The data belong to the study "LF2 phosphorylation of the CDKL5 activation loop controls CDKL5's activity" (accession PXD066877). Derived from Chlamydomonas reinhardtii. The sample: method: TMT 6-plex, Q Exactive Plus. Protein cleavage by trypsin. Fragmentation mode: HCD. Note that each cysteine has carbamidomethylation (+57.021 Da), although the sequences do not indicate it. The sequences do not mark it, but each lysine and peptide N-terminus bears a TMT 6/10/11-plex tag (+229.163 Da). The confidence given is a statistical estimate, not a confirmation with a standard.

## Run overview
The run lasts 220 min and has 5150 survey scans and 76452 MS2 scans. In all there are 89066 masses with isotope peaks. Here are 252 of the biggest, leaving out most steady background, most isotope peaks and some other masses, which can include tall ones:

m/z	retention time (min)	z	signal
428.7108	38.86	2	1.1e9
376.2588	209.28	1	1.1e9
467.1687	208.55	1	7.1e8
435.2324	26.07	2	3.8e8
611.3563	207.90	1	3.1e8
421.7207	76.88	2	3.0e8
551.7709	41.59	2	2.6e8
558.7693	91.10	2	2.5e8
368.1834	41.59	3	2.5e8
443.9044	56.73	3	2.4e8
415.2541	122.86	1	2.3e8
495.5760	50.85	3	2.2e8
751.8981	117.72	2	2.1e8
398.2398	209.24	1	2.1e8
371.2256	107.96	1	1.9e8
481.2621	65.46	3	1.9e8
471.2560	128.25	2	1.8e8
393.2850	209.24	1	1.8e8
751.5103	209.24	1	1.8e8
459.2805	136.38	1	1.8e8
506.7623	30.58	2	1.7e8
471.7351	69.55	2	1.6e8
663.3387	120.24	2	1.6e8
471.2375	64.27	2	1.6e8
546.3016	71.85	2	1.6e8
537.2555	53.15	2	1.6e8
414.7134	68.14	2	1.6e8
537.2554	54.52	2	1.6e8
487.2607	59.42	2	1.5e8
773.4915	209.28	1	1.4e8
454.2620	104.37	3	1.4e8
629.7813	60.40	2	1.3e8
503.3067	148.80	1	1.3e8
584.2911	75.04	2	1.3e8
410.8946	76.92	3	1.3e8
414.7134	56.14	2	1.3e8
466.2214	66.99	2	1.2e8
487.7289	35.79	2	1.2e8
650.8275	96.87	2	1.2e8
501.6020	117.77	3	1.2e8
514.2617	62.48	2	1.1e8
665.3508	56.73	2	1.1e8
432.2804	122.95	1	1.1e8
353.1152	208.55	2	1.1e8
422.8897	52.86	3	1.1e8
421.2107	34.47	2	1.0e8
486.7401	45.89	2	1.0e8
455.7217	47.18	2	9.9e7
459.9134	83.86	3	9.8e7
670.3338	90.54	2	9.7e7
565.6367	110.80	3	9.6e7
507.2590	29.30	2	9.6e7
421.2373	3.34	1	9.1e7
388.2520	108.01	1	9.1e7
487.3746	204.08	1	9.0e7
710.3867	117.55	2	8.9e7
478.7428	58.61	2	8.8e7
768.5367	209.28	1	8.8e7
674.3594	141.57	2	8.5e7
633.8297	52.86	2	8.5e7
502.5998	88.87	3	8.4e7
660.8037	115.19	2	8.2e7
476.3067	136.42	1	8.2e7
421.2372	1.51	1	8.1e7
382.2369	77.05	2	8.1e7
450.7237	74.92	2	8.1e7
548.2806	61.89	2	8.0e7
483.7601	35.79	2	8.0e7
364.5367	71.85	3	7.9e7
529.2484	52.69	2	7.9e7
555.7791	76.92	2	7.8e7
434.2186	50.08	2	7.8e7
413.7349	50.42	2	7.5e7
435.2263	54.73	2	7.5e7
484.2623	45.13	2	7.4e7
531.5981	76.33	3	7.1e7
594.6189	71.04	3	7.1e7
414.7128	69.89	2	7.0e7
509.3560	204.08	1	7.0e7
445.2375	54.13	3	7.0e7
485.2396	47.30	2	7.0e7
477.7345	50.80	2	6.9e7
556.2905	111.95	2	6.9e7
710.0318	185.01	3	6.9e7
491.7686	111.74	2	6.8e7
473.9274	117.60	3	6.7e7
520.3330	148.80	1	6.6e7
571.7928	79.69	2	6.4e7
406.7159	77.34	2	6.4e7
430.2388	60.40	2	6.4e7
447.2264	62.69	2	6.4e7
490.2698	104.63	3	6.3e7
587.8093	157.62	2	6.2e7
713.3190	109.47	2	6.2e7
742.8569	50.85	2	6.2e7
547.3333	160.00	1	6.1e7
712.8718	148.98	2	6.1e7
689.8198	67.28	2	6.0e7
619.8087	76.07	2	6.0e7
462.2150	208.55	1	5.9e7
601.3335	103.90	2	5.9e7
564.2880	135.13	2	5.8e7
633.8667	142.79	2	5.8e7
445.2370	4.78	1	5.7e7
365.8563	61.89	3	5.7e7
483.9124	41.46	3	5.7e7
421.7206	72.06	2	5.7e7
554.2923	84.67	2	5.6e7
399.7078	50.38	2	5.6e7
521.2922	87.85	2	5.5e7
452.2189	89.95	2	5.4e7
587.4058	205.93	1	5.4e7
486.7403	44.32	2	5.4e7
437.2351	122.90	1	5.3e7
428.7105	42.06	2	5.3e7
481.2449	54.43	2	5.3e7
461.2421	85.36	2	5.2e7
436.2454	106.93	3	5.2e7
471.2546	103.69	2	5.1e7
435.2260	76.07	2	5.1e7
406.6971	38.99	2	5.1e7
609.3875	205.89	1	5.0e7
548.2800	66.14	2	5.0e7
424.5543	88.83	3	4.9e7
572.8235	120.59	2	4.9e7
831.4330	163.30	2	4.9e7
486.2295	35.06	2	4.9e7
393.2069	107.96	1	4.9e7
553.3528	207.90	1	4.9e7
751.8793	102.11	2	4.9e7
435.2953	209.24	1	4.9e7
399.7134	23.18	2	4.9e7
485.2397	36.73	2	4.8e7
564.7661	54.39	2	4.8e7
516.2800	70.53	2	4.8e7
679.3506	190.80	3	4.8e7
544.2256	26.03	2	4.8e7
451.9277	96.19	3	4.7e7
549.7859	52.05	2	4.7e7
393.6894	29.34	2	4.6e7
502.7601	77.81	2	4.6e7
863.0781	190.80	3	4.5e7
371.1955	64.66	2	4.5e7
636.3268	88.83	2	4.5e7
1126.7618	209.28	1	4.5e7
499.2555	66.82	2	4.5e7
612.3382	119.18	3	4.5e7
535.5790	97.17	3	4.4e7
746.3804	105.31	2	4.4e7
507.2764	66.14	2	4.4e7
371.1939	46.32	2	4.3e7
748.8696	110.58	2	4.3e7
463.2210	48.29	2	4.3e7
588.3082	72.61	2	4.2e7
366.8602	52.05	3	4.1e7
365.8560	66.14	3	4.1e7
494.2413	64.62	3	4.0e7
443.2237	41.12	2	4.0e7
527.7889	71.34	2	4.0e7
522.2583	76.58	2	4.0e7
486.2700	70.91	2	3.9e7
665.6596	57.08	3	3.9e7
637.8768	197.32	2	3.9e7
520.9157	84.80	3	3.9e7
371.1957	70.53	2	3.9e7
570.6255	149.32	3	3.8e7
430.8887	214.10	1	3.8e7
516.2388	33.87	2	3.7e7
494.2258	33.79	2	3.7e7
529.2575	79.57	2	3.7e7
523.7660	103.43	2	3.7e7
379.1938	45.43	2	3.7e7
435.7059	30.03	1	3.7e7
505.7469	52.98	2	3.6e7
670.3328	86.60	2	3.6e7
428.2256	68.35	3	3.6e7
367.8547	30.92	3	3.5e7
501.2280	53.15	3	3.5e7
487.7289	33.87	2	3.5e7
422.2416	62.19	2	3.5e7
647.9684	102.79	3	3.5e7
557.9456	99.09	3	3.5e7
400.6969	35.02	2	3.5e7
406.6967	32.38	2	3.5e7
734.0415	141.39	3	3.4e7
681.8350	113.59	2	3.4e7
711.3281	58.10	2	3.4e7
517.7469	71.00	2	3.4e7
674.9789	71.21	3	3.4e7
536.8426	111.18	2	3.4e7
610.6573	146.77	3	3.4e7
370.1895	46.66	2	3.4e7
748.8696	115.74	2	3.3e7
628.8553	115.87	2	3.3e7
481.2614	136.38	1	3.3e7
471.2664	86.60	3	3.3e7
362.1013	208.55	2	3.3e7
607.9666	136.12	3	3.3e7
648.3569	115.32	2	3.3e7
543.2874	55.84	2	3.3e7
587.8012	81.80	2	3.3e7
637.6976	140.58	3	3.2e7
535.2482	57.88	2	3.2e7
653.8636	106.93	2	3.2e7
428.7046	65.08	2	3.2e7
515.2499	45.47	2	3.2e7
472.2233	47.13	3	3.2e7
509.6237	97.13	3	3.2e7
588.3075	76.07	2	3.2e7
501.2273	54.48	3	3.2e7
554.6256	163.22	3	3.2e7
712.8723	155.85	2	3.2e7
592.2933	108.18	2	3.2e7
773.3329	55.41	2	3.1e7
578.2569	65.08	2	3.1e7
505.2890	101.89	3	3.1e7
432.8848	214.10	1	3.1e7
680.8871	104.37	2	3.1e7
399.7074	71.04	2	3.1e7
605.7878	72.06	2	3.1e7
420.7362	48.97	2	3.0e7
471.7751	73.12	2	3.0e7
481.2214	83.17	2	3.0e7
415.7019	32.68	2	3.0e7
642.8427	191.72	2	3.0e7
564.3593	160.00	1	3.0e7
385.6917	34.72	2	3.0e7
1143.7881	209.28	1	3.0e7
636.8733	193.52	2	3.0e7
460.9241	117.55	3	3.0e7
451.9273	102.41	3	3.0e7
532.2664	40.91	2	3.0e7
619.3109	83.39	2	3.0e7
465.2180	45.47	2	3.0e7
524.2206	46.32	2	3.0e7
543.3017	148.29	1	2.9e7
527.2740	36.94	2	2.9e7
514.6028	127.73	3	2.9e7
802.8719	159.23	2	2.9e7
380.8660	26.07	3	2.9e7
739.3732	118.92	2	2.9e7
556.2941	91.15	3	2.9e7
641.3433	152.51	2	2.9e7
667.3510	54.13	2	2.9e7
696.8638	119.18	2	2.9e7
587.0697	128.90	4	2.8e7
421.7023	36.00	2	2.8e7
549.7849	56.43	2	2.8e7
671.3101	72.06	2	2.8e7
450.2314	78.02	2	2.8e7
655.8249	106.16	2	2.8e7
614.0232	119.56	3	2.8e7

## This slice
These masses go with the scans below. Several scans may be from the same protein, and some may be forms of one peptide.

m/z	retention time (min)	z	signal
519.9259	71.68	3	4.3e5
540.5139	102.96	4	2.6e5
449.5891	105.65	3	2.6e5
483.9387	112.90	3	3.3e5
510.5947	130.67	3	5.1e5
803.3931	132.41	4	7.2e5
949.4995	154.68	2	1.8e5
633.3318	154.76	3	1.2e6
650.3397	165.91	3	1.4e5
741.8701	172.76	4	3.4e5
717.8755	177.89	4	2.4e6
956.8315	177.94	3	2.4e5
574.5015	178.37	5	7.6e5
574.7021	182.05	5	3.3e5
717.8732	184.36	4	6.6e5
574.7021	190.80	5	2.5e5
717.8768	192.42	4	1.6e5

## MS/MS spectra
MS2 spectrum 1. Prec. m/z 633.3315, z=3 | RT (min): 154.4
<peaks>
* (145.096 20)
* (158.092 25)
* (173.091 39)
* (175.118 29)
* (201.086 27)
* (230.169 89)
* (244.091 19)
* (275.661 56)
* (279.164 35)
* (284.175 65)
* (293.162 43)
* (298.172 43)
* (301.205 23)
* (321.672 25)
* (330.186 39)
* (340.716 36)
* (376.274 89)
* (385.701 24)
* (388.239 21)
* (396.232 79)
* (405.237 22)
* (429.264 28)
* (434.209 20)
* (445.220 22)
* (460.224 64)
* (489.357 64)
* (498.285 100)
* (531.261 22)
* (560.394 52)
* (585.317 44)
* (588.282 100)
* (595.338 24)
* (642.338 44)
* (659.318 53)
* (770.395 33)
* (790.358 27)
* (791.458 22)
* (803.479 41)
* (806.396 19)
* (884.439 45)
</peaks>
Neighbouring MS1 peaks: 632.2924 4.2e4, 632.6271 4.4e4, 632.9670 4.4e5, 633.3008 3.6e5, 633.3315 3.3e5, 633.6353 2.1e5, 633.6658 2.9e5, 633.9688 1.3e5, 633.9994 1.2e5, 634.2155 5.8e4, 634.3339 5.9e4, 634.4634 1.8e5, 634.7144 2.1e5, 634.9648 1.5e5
Possible sequences: {"SAAS[Phospho]GGQNINEALK": "95%"}
Protein: EFHB C-terminal EF-hand domain-containing protein (CHLRE_18g749947v5, A0A2K3CNK8)
Labelled peaks: [(376.274, "y1"), (489.357, "y2"), (560.394, "y3"), (803.479, "y5"), (388.239, "b2"), (585.317, "b5-H3PO4"), (642.338, "b6-H3PO4"), (770.395, "b7-H3PO4"), (884.439, "b8-H3PO4"), (230.169, "tag ion")]

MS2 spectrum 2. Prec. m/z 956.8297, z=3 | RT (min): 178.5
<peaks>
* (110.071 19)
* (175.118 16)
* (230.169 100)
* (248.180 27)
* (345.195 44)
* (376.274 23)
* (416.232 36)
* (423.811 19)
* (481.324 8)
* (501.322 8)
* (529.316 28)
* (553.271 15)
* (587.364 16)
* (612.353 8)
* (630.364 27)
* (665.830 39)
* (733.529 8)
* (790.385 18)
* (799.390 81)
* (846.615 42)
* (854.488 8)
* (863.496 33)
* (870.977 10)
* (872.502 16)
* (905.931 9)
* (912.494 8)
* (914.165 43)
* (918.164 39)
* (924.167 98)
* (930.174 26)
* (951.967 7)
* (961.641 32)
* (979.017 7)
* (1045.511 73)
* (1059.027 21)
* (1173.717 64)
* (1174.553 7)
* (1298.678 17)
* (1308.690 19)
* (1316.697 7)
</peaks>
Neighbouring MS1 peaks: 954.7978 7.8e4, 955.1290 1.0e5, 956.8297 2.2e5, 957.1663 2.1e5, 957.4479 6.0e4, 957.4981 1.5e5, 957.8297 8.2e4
Possible sequences: {"DALTWNDERPST[Phospho]PDDIKK": "98%"}
Protein: EFHB C-terminal EF-hand domain-containing protein (CHLRE_18g749947v5, A0A2K3CNK8)
Labelled peaks: [(376.274, "y1"), (733.529, "y2"), (846.615, "y3"), (423.811, "y3(2+)"), (961.641, "y4"), (481.324, "y4(2+)"), (1173.717, "y6"), (587.364, "y6(2+)"), (345.195, "b1"), (416.232, "b2"), (529.316, "b3"), (630.364, "b4"), (1045.511, "b7"), (1174.553, "b8"), (665.830, "b9(2+)"), (863.496, "y11-H3PO4(2+)"), (612.353, "b4-H2O"), (799.390, "b12-H3PO4(2+)"), (501.322, "a3"), (924.167, "precursor-H3PO4(3+)"), (230.169, "tag ion")]

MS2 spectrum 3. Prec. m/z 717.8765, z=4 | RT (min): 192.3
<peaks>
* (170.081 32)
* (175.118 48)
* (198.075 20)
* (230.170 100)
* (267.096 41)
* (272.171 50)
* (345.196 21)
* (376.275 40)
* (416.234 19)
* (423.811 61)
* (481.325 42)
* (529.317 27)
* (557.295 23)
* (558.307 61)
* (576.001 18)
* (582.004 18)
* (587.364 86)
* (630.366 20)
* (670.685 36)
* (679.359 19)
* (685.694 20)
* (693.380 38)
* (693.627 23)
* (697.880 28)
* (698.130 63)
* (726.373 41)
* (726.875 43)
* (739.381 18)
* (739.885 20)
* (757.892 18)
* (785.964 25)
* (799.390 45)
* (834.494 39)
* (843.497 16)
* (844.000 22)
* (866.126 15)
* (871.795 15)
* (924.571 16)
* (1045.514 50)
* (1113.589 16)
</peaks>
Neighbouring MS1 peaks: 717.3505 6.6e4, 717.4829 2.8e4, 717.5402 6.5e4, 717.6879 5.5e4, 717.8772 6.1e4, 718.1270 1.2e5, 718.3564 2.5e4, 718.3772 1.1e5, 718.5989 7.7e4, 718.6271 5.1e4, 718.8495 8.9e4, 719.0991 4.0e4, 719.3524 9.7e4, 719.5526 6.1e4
The same neutral mass as scan 2, in a different charge state, but 14 min later. The peaks in common include scan 2's b2, b3, b4, b7, y1, y3(2+), y4(2+) and y6(2+).
Possible sequences: {"DALTWNDERPST[Phospho]PDDIKK": "80%", "DALTWNDERPS[Phospho]TPDDIKK": "20%"}
Protein: EFHB C-terminal EF-hand domain-containing protein (CHLRE_18g749947v5, A0A2K3CNK8)
Labelled peaks, assuming the first: [(376.275, "y1"), (423.811, "y3(2+)"), (481.325, "y4(2+)"), (587.364, "y6(2+)"), (345.196, "b1"), (416.234, "b2"), (529.317, "b3"), (630.366, "b4"), (1045.514, "b7"), (799.390, "b12-H3PO4(2+)"), (693.380, "precursor-H3PO4(4+)"), (230.170, "tag ion"), (693.627, "precursor-H3PO4(4+) iso1")]

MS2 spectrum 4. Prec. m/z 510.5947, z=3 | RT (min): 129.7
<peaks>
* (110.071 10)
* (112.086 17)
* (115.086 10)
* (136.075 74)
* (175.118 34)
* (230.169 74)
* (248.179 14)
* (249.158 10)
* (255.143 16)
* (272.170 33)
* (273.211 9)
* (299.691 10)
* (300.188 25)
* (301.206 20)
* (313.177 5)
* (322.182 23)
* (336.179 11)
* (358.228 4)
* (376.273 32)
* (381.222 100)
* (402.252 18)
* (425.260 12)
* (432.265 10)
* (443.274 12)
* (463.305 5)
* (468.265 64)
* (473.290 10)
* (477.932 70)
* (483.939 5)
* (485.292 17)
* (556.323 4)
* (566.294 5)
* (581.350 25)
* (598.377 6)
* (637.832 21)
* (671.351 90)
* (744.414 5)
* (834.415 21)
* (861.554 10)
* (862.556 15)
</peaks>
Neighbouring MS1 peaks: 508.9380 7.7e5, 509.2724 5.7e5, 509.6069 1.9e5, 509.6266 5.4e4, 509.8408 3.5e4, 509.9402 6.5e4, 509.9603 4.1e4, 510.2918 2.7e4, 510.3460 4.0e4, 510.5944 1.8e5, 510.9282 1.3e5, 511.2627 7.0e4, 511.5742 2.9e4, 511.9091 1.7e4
Possible sequences: {"ATAT[Phospho]DYLGRPR": "99%"}
Protein: EFHB C-terminal EF-hand domain-containing protein (CHLRE_18g749947v5, A0A2K3CNK8)
Labelled peaks: [(175.118, "y1"), (272.170, "y2"), (485.292, "y4"), (598.377, "y5"), (299.691, "y5(2+)"), (381.222, "y6(2+)"), (301.206, "b1"), (402.252, "b2"), (473.290, "b3"), (255.143, "y2-NH3"), (468.265, "y4-NH3"), (581.350, "y5-NH3"), (744.414, "y6-NH3"), (566.294, "y10-H3PO4(2+)"), (556.323, "b4-H3PO4"), (671.351, "b5-H3PO4"), (834.415, "b6-H3PO4"), (273.211, "a1"), (477.932, "precursor-H3PO4(3+)"), (112.086, "imm R-NH3"), (136.075, "imm Y"), (230.169, "tag ion")]

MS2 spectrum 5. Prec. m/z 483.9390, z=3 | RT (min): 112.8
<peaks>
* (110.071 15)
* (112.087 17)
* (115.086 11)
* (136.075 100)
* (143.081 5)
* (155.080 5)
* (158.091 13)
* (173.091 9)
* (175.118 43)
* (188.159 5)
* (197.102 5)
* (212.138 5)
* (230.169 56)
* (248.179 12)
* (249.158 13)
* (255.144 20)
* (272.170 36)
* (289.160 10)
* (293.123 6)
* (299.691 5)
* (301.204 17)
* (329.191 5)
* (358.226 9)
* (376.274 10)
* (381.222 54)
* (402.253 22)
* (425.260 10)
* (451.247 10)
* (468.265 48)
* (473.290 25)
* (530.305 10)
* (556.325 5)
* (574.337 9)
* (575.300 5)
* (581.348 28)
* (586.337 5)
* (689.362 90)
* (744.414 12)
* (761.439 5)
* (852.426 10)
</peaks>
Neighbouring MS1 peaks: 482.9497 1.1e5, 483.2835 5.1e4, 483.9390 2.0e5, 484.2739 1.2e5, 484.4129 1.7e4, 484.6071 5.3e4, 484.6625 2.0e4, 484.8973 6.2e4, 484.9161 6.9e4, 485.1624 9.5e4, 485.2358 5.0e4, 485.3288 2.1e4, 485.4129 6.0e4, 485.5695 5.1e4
Compared with scan 4, the neutral mass is about 79.97 Da lighter. The peaks in common include scan 4's b1, b2, b3, y1, y2, y5(2+) and y6(2+).
Possible sequences: {"ATATDYLGRPR": "99%"}
Protein: EFHB C-terminal EF-hand domain-containing protein (CHLRE_18g749947v5, A0A2K3CNK8)
Labelled peaks: [(175.118, "y1"), (272.170, "y2"), (299.691, "y5(2+)"), (761.439, "y6"), (381.222, "y6(2+)"), (575.300, "y10(2+)"), (301.204, "b1"), (402.253, "b2"), (473.290, "b3"), (574.337, "b4"), (689.362, "b5"), (852.426, "b6"), (158.091, "y1-NH3"), (255.144, "y2-NH3"), (468.265, "y4-NH3"), (581.348, "y5-NH3"), (744.414, "y6-NH3"), (556.325, "b4-H2O"), (155.080, "TA-H2O internal"), (173.091, "TA internal"), (112.087, "imm R-NH3"), (136.075, "imm Y"), (230.169, "tag ion")]

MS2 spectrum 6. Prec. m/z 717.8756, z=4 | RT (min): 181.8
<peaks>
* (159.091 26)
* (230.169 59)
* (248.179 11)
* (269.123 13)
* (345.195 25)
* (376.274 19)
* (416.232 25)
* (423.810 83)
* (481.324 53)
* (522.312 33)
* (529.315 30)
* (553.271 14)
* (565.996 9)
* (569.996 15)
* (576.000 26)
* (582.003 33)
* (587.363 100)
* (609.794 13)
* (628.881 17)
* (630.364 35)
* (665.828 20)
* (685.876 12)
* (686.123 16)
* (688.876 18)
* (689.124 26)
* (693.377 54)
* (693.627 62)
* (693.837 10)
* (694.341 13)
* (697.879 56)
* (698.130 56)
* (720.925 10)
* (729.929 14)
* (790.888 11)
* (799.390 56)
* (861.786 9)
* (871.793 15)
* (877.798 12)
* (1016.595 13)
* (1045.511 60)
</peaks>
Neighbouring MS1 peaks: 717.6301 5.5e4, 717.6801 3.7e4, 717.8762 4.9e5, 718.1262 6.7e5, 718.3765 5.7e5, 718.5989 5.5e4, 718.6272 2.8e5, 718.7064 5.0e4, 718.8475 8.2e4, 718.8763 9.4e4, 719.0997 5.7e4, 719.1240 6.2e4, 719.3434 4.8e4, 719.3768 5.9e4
The same neutral mass as scan 2, at another charge, but 3 min later. Recurring here: scan 2's b3, b4, b7, b9(2+), y1, y3(2+), y4(2+) and y6(2+).
Possible sequences: {"DALTWNDERPST[Phospho]PDDIKK": "95%"}
Protein: EFHB C-terminal EF-hand domain-containing protein (CHLRE_18g749947v5, A0A2K3CNK8)
Labelled peaks: [(376.274, "y1"), (423.810, "y3(2+)"), (481.324, "y4(2+)"), (587.363, "y6(2+)"), (345.195, "b1"), (416.232, "b2"), (529.315, "b3"), (630.364, "b4"), (1045.511, "b7"), (665.828, "b9(2+)"), (628.881, "y7-H3PO4(2+)"), (720.925, "y9-H3PO4(2+)"), (799.390, "b12-H3PO4(2+)"), (693.377, "precursor-H3PO4(4+)"), (159.091, "imm W"), (230.169, "tag ion"), (693.627, "precursor-H3PO4(4+) iso1")]

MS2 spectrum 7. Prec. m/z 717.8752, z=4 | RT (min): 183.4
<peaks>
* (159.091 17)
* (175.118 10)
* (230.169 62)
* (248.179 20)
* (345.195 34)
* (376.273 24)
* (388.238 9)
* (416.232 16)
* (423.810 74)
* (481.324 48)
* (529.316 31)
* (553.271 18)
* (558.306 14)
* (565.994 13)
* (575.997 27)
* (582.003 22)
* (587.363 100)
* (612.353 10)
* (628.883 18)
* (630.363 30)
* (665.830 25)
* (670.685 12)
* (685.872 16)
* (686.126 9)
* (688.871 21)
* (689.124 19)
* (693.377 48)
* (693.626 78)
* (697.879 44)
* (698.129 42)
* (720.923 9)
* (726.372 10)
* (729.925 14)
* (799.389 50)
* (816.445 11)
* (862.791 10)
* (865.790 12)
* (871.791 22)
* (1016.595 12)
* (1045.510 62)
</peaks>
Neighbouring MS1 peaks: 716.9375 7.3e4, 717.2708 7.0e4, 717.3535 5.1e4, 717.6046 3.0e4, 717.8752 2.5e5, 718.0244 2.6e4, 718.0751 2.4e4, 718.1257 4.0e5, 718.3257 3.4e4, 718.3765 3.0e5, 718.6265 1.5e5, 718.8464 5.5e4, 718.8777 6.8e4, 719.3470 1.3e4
The same precursor as scan 6, but 2 min later. The peaks in common include scan 6's b3, b4, b7, b9(2+), y1, y3(2+), y4(2+) and y6(2+).
Possible sequences: {"DALTWNDERPST[Phospho]PDDIKK": "95%"}
Protein: EFHB C-terminal EF-hand domain-containing protein (CHLRE_18g749947v5, A0A2K3CNK8)
Labelled peaks: [(376.273, "y1"), (423.810, "y3(2+)"), (481.324, "y4(2+)"), (587.363, "y6(2+)"), (345.195, "b1"), (416.232, "b2"), (529.316, "b3"), (630.363, "b4"), (816.445, "b5"), (1045.510, "b7"), (665.830, "b9(2+)"), (628.883, "y7-H3PO4(2+)"), (720.923, "y9-H3PO4(2+)"), (612.353, "b4-H2O"), (799.389, "b12-H3PO4(2+)"), (388.238, "a2"), (693.377, "precursor-H3PO4(4+)"), (159.091, "imm W"), (230.169, "tag ion"), (693.626, "precursor-H3PO4(4+) iso1")]

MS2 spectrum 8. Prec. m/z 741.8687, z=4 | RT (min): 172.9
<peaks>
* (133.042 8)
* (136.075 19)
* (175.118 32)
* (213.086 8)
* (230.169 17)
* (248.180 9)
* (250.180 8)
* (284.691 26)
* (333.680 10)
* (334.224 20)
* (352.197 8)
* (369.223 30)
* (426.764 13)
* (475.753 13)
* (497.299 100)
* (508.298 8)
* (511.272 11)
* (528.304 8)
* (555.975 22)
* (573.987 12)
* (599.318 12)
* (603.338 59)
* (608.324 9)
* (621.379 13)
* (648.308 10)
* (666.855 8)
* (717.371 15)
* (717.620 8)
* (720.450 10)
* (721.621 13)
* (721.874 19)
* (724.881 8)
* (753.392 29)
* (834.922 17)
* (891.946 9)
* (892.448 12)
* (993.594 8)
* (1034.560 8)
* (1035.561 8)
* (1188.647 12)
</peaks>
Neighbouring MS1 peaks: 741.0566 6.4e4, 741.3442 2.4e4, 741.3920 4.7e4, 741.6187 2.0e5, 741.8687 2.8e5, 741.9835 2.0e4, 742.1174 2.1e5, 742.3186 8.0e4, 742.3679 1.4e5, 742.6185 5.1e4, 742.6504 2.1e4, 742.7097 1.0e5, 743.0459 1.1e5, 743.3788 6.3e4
Possible sequences: {"LRS[Phospho]VANACNYGNEPDAGQVLRPPR as its M+1 isotope": "99%"}
Protein: EFHB C-terminal EF-hand domain-containing protein (CHLRE_18g749947v5, A0A2K3CNK8)
Labelled peaks: [(175.118, "y1"), (369.223, "y3"), (993.594, "y9"), (497.299, "y9(2+)"), (603.338, "y11(2+)"), (724.881, "y13(2+)"), (753.392, "y14(2+)"), (834.922, "y15(2+)"), (891.946, "y16(2+)"), (250.180, "b2(2+)"), (333.680, "b3(2+)"), (475.753, "b6(2+)"), (511.272, "b7(2+)"), (648.308, "b9(2+)"), (352.197, "y3-NH3"), (508.298, "y4-NH3"), (621.379, "y5-NH3"), (720.450, "y6-NH3"), (1188.647, "y11-NH3"), (284.691, "b3-H3PO4(2+)"), (334.224, "b4-H3PO4(2+)"), (426.764, "b6-H3PO4(2+)"), (599.318, "b9-H3PO4(2+)"), (213.086, "PD internal"), (133.042, "imm C(cam)"), (136.075, "imm Y"), (230.169, "tag ion"), (892.448, "y16(2+) iso1")]

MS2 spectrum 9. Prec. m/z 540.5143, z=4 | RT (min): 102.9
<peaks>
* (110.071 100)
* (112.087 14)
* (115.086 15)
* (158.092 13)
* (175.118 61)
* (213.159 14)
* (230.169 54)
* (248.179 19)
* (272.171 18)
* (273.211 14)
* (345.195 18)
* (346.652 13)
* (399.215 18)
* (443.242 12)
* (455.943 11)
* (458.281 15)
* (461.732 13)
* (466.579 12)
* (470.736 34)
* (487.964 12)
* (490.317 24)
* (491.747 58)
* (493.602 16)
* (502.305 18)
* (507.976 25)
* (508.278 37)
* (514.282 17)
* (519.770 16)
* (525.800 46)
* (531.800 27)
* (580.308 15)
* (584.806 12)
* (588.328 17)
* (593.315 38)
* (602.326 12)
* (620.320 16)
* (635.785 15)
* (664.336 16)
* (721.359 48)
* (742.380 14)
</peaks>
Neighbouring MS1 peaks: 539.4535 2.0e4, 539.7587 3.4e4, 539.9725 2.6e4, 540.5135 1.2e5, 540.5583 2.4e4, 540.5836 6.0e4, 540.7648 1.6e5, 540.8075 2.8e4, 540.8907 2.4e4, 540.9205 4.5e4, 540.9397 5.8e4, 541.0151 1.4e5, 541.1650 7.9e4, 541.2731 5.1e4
Possible sequences: {"RASRDYAAT[Phospho]HGAAAFER": "45%", "RAS[Phospho]RDYAATHGAAAFER": "40%"}
Protein: PPPDE domain-containing protein (CHLRE_12g533600v5, A0A2K3D510)
Labelled peaks, assuming the first: [(175.118, "y1"), (593.315, "y5"), (664.336, "y6"), (721.359, "y7"), (158.092, "y1-NH3"), (602.326, "b9-H3PO4(2+)"), (110.071, "imm H"), (112.087, "imm R-NH3"), (230.169, "tag ion")]

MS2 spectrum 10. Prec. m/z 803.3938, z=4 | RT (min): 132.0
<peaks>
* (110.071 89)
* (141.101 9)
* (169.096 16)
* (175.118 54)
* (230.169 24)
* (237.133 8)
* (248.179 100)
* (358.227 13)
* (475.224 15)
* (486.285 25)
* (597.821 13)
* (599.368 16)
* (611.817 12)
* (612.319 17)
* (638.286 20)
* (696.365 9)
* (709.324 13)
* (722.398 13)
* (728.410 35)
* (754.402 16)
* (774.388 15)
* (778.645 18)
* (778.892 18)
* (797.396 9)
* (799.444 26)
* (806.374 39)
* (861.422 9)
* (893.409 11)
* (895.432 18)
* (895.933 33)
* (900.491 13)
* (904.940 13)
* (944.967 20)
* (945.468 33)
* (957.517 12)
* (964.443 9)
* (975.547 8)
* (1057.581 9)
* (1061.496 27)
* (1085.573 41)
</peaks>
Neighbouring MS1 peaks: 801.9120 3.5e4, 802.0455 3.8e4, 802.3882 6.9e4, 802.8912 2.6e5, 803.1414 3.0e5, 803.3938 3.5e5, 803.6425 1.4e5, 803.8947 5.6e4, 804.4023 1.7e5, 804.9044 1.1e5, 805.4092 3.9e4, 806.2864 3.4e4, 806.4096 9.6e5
Possible sequences: unidentified

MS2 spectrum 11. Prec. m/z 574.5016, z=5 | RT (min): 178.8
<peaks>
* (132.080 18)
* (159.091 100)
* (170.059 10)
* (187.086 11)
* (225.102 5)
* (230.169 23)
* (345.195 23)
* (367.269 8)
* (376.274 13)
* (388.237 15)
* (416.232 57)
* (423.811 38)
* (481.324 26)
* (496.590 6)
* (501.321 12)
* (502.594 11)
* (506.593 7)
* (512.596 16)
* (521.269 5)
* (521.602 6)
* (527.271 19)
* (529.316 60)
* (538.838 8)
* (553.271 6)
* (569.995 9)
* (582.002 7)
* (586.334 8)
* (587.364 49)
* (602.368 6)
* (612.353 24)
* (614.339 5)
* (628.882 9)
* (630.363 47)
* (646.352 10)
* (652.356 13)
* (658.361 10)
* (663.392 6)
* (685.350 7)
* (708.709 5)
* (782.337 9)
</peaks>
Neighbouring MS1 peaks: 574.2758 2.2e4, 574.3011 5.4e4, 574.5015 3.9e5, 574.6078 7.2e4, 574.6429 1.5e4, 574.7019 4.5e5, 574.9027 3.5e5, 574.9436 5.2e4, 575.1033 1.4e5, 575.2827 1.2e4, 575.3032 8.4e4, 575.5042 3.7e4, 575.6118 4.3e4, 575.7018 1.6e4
The same neutral mass as scan 7, in a different charge state, but 5 min earlier. Recurring here: that scan's b1, b2, b3, b4, y1, y3(2+), y4(2+) and y6(2+).
Possible sequences: {"DALTWNDERPST[Phospho]PDDIKK": "90%", "DALTWNDERPS[Phospho]TPDDIKK": "5%"}
Protein: EFHB C-terminal EF-hand domain-containing protein (CHLRE_18g749947v5, A0A2K3CNK8)
Labelled peaks, assuming the first: [(376.274, "y1"), (367.269, "y2(2+)"), (423.811, "y3(2+)"), (481.324, "y4(2+)"), (538.838, "y5(2+)"), (587.364, "y6(2+)"), (345.195, "b1"), (416.232, "b2"), (529.316, "b3"), (630.363, "b4"), (628.882, "y7-H3PO4(2+)"), (612.353, "b4-H2O"), (388.237, "a2"), (501.321, "a3"), (602.368, "a4"), (159.091, "imm W"), (230.169, "tag ion")]

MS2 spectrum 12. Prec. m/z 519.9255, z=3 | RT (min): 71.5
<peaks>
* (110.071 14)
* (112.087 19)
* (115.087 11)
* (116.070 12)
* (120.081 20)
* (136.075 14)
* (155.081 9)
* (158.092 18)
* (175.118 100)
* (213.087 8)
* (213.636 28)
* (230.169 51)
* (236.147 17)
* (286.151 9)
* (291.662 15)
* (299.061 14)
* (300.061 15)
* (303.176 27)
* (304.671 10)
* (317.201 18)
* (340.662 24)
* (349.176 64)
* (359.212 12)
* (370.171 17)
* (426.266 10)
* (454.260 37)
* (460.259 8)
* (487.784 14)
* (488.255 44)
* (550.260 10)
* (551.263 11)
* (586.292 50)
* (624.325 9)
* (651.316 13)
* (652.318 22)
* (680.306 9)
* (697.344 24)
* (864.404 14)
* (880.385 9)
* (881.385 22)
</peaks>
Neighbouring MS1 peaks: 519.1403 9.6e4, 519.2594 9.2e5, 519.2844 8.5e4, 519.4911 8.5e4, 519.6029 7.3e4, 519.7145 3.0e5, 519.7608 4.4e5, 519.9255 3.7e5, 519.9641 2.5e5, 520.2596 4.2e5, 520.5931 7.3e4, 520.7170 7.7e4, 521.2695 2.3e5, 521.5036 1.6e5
Possible sequences: {"SHQDFQPGEQR": "99%"}
Protein: EFHB C-terminal EF-hand domain-containing protein (CHLRE_18g749947v5, A0A2K3CNK8)
Labelled peaks: [(175.118, "y1"), (303.176, "y2"), (586.292, "y5"), (317.201, "b1"), (454.260, "b2"), (291.662, "b3(2+)"), (697.344, "b4"), (349.176, "b4(2+)"), (158.092, "y1-NH3"), (286.151, "y2-NH3"), (340.662, "b4-NH3(2+)"), (426.266, "a2"), (155.081, "PG internal"), (110.071, "imm H"), (112.087, "imm R-NH3"), (120.081, "imm F"), (230.169, "tag ion")]

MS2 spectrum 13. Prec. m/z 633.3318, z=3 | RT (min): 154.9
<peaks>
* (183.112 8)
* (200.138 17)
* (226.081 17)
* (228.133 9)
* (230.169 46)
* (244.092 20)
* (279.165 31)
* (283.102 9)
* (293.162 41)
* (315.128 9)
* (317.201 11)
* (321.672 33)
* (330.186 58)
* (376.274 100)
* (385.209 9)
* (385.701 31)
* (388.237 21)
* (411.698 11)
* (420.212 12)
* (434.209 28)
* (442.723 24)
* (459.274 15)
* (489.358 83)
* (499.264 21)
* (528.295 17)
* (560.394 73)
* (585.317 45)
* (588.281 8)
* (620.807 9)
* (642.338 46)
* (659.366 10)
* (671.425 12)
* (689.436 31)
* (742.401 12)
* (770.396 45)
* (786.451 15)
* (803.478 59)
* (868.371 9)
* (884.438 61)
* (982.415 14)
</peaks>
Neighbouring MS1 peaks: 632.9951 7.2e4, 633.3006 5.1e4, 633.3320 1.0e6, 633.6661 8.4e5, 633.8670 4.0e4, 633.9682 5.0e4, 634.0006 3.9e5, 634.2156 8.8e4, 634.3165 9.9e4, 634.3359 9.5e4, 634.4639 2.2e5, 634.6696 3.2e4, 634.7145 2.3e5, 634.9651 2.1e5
Same precursor as scan 1. Shared peaks include scan 1's b2, y1, y2, y3 and y5.
Possible sequences: {"SAAS[Phospho]GGQNINEALK": "99%"}
Protein: EFHB C-terminal EF-hand domain-containing protein (CHLRE_18g749947v5, A0A2K3CNK8)
Labelled peaks: [(376.274, "y1"), (489.358, "y2"), (560.394, "y3"), (689.436, "y4"), (803.478, "y5"), (317.201, "b1"), (388.237, "b2"), (459.274, "b3"), (868.371, "b7"), (982.415, "b8"), (671.425, "y4-H2O"), (786.451, "y5-NH3"), (742.401, "y13-H3PO4(2+)"), (528.295, "b4-H3PO4"), (585.317, "b5-H3PO4"), (642.338, "b6-H3PO4"), (770.396, "b7-H3PO4"), (884.438, "b8-H3PO4"), (200.138, "NI-CO internal"), (226.081, "NE-H2O internal"), (228.133, "NI internal"), (244.092, "NE internal"), (315.128, "NEA internal"), (230.169, "tag ion")]

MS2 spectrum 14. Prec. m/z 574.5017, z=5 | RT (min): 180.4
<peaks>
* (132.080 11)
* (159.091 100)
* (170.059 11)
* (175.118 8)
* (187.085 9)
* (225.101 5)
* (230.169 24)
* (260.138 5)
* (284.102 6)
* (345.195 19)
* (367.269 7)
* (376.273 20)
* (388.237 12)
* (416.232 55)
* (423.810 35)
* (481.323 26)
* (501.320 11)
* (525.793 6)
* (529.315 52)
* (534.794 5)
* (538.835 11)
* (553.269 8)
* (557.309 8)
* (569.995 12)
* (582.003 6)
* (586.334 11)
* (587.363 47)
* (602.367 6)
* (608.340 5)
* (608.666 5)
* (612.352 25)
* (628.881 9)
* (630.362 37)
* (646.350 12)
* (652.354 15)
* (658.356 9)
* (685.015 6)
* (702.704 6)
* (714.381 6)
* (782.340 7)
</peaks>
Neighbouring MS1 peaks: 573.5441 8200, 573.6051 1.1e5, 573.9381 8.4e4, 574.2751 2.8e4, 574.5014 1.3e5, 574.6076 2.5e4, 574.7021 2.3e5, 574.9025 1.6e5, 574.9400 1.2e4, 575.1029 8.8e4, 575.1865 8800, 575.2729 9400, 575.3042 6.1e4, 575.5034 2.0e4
The same neutral mass as scan 7, in a different charge state, but 3 min earlier. The peaks in common include scan 7's b1, b2, b3, b4, y1, y3(2+), y4(2+) and y6(2+).
Possible sequences: {"DALTWNDERPST[Phospho]PDDIKK": "90%", "DALTWNDERPS[Phospho]TPDDIKK": "5%"}
Protein: EFHB C-terminal EF-hand domain-containing protein (CHLRE_18g749947v5, A0A2K3CNK8)
Labelled peaks, assuming the first: [(376.273, "y1"), (367.269, "y2(2+)"), (423.810, "y3(2+)"), (481.323, "y4(2+)"), (538.835, "y5(2+)"), (587.363, "y6(2+)"), (685.015, "y13(3+)"), (345.195, "b1"), (416.232, "b2"), (529.315, "b3"), (630.362, "b4"), (628.881, "y7-H3PO4(2+)"), (612.352, "b4-H2O"), (388.237, "a2"), (501.320, "a3"), (602.367, "a4"), (159.091, "imm W"), (230.169, "tag ion")]

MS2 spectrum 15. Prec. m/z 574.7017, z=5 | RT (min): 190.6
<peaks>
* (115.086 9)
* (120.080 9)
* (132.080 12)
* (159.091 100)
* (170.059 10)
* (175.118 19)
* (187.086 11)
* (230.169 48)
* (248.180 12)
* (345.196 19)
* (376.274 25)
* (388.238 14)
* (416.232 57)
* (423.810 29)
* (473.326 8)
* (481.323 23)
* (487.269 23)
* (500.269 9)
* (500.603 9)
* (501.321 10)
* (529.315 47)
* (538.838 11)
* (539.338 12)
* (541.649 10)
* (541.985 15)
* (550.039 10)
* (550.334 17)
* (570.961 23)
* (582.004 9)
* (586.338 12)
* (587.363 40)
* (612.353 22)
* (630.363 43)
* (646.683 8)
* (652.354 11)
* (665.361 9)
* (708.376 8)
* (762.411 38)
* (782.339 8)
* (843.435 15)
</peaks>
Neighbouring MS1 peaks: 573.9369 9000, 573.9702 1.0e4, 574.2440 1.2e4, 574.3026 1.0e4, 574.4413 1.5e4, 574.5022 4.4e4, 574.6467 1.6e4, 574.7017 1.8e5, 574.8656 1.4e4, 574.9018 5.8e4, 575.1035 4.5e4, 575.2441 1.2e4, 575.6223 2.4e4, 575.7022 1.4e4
Possible sequences: {"DALTWNDERPST[Phospho]PDDIKK as its M+1 isotope": "75%", "DALTWNDERPS[Phospho]TPDDIKK as its M+1 isotope": "25%"}
Protein: EFHB C-terminal EF-hand domain-containing protein (CHLRE_18g749947v5, A0A2K3CNK8)
Labelled peaks, assuming the first: [(376.274, "y1"), (423.810, "y3(2+)"), (481.323, "y4(2+)"), (538.838, "y5(2+)"), (587.363, "y6(2+)"), (345.196, "b1"), (416.232, "b2"), (529.315, "b3"), (630.363, "b4"), (612.353, "b4-H2O"), (388.238, "a2"), (501.321, "a3"), (159.091, "imm W"), (230.169, "tag ion"), (539.338, "y5(2+) iso1")]

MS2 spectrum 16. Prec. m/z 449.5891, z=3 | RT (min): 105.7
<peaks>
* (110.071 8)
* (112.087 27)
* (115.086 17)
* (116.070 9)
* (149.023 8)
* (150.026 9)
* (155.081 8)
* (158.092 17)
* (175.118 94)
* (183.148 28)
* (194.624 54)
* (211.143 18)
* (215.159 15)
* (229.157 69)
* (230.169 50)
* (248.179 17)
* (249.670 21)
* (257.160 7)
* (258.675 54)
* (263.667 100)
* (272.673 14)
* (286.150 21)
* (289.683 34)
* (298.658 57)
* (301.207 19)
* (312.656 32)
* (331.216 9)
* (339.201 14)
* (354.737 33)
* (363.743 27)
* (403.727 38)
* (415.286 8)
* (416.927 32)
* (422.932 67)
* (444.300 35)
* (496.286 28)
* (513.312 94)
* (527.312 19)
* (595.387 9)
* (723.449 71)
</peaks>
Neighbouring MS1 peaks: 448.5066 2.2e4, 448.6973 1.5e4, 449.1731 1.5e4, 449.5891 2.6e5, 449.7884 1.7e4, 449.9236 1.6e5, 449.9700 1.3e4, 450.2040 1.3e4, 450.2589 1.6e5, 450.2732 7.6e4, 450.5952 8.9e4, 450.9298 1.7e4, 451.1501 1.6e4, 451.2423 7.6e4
Possible sequences: {"ARS[Phospho]PIPLQR": "99%"}
Protein: PPPDE domain-containing protein (CHLRE_12g533600v5, A0A2K3D510)
Labelled peaks: [(175.118, "y1"), (513.312, "y4"), (257.160, "y4(2+)"), (723.449, "y6"), (301.207, "b1"), (229.157, "b2(2+)"), (312.656, "b3(2+)"), (158.092, "y1-NH3"), (286.150, "y2-NH3"), (496.286, "y4-NH3"), (263.667, "b3-H3PO4(2+)"), (416.927, "precursor-H3PO4(3+)"), (183.148, "PI-CO internal"), (211.143, "PI internal"), (339.201, "PLQ internal"), (112.087, "imm R-NH3"), (230.169, "tag ion")]

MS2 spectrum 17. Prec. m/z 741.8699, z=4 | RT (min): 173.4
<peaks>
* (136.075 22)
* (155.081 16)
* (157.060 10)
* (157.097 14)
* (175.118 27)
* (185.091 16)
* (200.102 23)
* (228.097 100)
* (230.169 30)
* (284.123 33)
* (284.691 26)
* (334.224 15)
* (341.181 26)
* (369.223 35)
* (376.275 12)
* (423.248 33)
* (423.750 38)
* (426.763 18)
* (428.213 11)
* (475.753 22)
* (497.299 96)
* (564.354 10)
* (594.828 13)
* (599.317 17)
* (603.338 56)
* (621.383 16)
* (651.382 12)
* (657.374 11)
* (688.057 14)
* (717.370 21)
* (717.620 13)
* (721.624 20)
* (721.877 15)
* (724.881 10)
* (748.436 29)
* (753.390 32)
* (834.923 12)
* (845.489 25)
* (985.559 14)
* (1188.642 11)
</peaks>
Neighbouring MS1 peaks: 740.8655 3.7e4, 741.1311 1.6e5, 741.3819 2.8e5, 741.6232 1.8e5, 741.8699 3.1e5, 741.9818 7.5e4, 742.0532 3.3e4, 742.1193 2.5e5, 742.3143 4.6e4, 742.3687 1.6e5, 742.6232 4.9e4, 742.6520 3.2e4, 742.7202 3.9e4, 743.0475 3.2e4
Possible sequences: {"LRS[Phospho]VANACNYGNEPDAGQVLRPPR as its M+1 isotope": "90%"}
Protein: EFHB C-terminal EF-hand domain-containing protein (CHLRE_18g749947v5, A0A2K3CNK8)
Labelled peaks: [(175.118, "y1"), (369.223, "y3"), (497.299, "y9(2+)"), (603.338, "y11(2+)"), (724.881, "y13(2+)"), (753.390, "y14(2+)"), (834.923, "y15(2+)"), (475.753, "b6(2+)"), (621.383, "y5-NH3"), (1188.642, "y11-NH3"), (594.828, "y11-NH3(2+)"), (284.691, "b3-H3PO4(2+)"), (334.224, "b4-H3PO4(2+)"), (426.763, "b6-H3PO4(2+)"), (599.317, "b9-H3PO4(2+)"), (284.123, "PDA internal"), (136.075, "imm Y"), (230.169, "tag ion")]

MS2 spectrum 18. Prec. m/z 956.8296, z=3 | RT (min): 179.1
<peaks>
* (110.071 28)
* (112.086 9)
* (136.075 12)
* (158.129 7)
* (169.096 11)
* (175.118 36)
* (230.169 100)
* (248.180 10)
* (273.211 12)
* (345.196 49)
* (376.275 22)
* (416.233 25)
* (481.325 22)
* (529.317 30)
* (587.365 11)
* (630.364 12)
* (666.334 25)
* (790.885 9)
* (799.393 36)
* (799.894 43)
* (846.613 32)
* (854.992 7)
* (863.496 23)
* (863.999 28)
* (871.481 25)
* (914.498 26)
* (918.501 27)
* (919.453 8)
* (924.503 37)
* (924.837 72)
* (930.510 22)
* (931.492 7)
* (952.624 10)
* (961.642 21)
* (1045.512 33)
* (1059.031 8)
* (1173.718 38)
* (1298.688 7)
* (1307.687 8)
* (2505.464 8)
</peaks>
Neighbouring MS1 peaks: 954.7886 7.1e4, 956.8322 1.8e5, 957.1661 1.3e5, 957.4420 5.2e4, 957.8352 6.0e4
Same precursor as scan 2. Shared peaks include scan 2's b4, b7, y1, y3, y4, y4(2+), y6 and y6(2+).
Possible sequences: {"DALTWNDERPST[Phospho]PDDIKK": "95%"}
Protein: EFHB C-terminal EF-hand domain-containing protein (CHLRE_18g749947v5, A0A2K3CNK8)
Labelled peaks: [(376.275, "y1"), (846.613, "y3"), (961.642, "y4"), (481.325, "y4(2+)"), (1173.718, "y6"), (587.365, "y6(2+)"), (345.196, "b1"), (416.233, "b2"), (529.317, "b3"), (630.364, "b4"), (1045.512, "b7"), (863.496, "y11-H3PO4(2+)"), (799.393, "b12-H3PO4(2+)"), (112.086, "imm R-NH3"), (230.169, "tag ion"), (799.894, "b12-H3PO4(2+) iso1"), (863.999, "y11-H3PO4(2+) iso1")]

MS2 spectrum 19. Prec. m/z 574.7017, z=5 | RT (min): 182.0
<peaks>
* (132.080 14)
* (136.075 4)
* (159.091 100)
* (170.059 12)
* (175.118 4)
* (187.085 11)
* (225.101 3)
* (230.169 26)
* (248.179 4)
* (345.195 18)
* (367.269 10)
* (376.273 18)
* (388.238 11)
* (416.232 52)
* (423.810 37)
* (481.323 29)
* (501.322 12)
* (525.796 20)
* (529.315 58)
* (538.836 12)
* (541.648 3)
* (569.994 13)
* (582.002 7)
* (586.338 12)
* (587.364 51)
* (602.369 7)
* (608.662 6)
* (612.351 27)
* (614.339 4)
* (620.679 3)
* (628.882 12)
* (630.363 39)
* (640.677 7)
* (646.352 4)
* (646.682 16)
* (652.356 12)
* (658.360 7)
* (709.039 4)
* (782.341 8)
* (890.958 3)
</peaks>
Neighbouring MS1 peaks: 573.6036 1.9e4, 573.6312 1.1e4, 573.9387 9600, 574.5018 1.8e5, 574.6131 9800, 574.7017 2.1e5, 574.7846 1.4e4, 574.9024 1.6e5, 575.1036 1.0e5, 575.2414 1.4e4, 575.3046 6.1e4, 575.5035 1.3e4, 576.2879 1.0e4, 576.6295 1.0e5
Possible sequences: {"DALTWNDERPST[Phospho]PDDIKK as its M+1 isotope": "95%", "DALTWNDERPS[Phospho]TPDDIKK as its M+1 isotope": "5%"}
Protein: EFHB C-terminal EF-hand domain-containing protein (CHLRE_18g749947v5, A0A2K3CNK8)
Labelled peaks, assuming the first: [(376.273, "y1"), (367.269, "y2(2+)"), (423.810, "y3(2+)"), (481.323, "y4(2+)"), (538.836, "y5(2+)"), (587.364, "y6(2+)"), (608.662, "y11(3+)"), (345.195, "b1"), (416.232, "b2"), (529.315, "b3"), (630.363, "b4"), (628.882, "y7-H3PO4(2+)"), (612.351, "b4-H2O"), (388.238, "a2"), (501.322, "a3"), (602.369, "a4"), (159.091, "imm W"), (230.169, "tag ion")]

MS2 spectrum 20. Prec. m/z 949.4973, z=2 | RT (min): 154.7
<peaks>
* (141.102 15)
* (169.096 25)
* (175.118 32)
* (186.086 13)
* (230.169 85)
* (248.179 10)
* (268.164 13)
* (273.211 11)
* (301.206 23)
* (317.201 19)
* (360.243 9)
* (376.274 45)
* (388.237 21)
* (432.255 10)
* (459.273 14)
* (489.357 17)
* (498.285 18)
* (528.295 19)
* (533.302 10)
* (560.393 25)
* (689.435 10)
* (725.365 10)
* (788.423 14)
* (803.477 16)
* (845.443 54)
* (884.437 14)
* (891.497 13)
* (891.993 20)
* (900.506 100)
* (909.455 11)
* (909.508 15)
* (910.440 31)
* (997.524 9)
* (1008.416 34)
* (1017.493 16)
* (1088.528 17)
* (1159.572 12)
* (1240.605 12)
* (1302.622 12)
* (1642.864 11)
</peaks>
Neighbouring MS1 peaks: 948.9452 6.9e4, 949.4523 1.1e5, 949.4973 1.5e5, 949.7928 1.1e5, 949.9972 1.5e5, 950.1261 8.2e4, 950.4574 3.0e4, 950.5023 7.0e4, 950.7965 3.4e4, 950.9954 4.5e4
The same neutral mass as scan 13, in a different charge state and at about the same time. Shared peaks include that scan's b1, b2, b3, y1, y2, y3, y4 and y5.
Possible sequences: {"SAAS[Phospho]GGQNINEALK": "99%"}
Protein: EFHB C-terminal EF-hand domain-containing protein (CHLRE_18g749947v5, A0A2K3CNK8)
Labelled peaks: [(376.274, "y1"), (489.357, "y2"), (560.393, "y3"), (689.435, "y4"), (803.477, "y5"), (317.201, "b1"), (388.237, "b2"), (459.273, "b3"), (528.295, "b4-H3PO4"), (884.437, "b8-H3PO4"), (997.524, "b9-H3PO4"), (1240.605, "b11-H3PO4"), (360.243, "a2"), (900.506, "precursor-H3PO4(2+)"), (230.169, "tag ion")]

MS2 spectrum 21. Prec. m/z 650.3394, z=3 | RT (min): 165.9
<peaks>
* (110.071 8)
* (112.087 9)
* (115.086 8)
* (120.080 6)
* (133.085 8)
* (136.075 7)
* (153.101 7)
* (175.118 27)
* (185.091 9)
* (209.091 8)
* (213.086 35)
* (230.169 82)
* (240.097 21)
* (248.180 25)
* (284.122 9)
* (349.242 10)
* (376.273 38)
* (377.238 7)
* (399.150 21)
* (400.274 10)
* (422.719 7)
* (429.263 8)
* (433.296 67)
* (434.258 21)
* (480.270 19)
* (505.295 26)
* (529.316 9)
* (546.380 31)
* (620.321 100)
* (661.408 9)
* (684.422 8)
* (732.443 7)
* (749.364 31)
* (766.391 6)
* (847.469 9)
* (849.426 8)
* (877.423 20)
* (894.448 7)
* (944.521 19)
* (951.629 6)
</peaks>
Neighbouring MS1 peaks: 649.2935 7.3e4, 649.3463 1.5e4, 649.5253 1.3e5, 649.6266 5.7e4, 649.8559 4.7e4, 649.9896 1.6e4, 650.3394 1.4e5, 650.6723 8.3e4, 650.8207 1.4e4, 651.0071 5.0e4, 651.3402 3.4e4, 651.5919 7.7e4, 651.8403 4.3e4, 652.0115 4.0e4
Possible sequences: {"FGADEQQPDADLGK": "99%"}
Protein: EFHB C-terminal EF-hand domain-containing protein (CHLRE_18g749947v5, A0A2K3CNK8)
Labelled peaks: [(376.273, "y1"), (433.296, "y2"), (546.380, "y3"), (661.408, "y4"), (732.443, "y5"), (847.469, "y6"), (944.521, "y7"), (377.238, "b1"), (434.258, "b2"), (505.295, "b3"), (620.321, "b4"), (749.364, "b5"), (877.423, "b6"), (349.242, "a1"), (849.426, "a6"), (185.091, "PD-CO internal"), (213.086, "PD internal"), (284.122, "PDA internal"), (399.150, "PDAD internal"), (120.080, "imm F"), (230.169, "tag ion")]

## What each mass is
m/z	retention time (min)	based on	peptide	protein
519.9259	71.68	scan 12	SHQDFQPGEQR	EFHB C-terminal EF-hand domain-containing protein (A0A2K3CNK8)
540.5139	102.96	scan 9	RASRDYAAT[Phospho]HGAAAFER (site uncertain)	PPPDE domain-containing protein (A0A2K3D510)
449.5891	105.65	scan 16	ARS[Phospho]PIPLQR	PPPDE domain-containing protein (A0A2K3D510)
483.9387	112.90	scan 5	ATATDYLGRPR	EFHB C-terminal EF-hand domain-containing protein (A0A2K3CNK8)
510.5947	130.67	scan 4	ATAT[Phospho]DYLGRPR	EFHB C-terminal EF-hand domain-containing protein (A0A2K3CNK8)
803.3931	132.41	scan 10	unknown	-
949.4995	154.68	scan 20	SAAS[Phospho]GGQNINEALK	EFHB C-terminal EF-hand domain-containing protein (A0A2K3CNK8)
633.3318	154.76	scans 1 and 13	SAAS[Phospho]GGQNINEALK	EFHB C-terminal EF-hand domain-containing protein (A0A2K3CNK8)
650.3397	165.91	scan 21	FGADEQQPDADLGK	EFHB C-terminal EF-hand domain-containing protein (A0A2K3CNK8)
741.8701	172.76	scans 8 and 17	LRS[Phospho]VANACNYGNEPDAGQVLRPPR as its M+1 isotope	EFHB C-terminal EF-hand domain-containing protein (A0A2K3CNK8)
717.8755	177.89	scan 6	DALTWNDERPST[Phospho]PDDIKK	EFHB C-terminal EF-hand domain-containing protein (A0A2K3CNK8)
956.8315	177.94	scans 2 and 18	DALTWNDERPST[Phospho]PDDIKK	EFHB C-terminal EF-hand domain-containing protein (A0A2K3CNK8)
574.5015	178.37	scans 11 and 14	DALTWNDERPST[Phospho]PDDIKK (site uncertain)	EFHB C-terminal EF-hand domain-containing protein (A0A2K3CNK8)
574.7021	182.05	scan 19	DALTWNDERPST[Phospho]PDDIKK as its M+1 isotope (site uncertain)	EFHB C-terminal EF-hand domain-containing protein (A0A2K3CNK8)
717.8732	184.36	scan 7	DALTWNDERPST[Phospho]PDDIKK	EFHB C-terminal EF-hand domain-containing protein (A0A2K3CNK8)
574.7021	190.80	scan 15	DALTWNDERPST[Phospho]PDDIKK as its M+1 isotope (site uncertain)	EFHB C-terminal EF-hand domain-containing protein (A0A2K3CNK8)
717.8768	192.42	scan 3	DALTWNDERPST[Phospho]PDDIKK (site uncertain)	EFHB C-terminal EF-hand domain-containing protein (A0A2K3CNK8)

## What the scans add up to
- Scans 1, 2, 3, 4, 5, 6, 7, 8, 11, 12, 13, 14, 15, 17, 18, 19, 20 and 21: 6 peptides of EFHB C-terminal EF-hand domain-containing protein (CHLRE_18g749947v5, A0A2K3CNK8). These scans cover residues 21-38, 70-83, 169-179, 236-246, 283-296 and 329-352 of its 442 residues.
- Scans 9 and 16: 2 peptides of PPPDE domain-containing protein (CHLRE_12g533600v5, A0A2K3D510). These scans cover residues 377-393 and 809-817 of its 880 residues.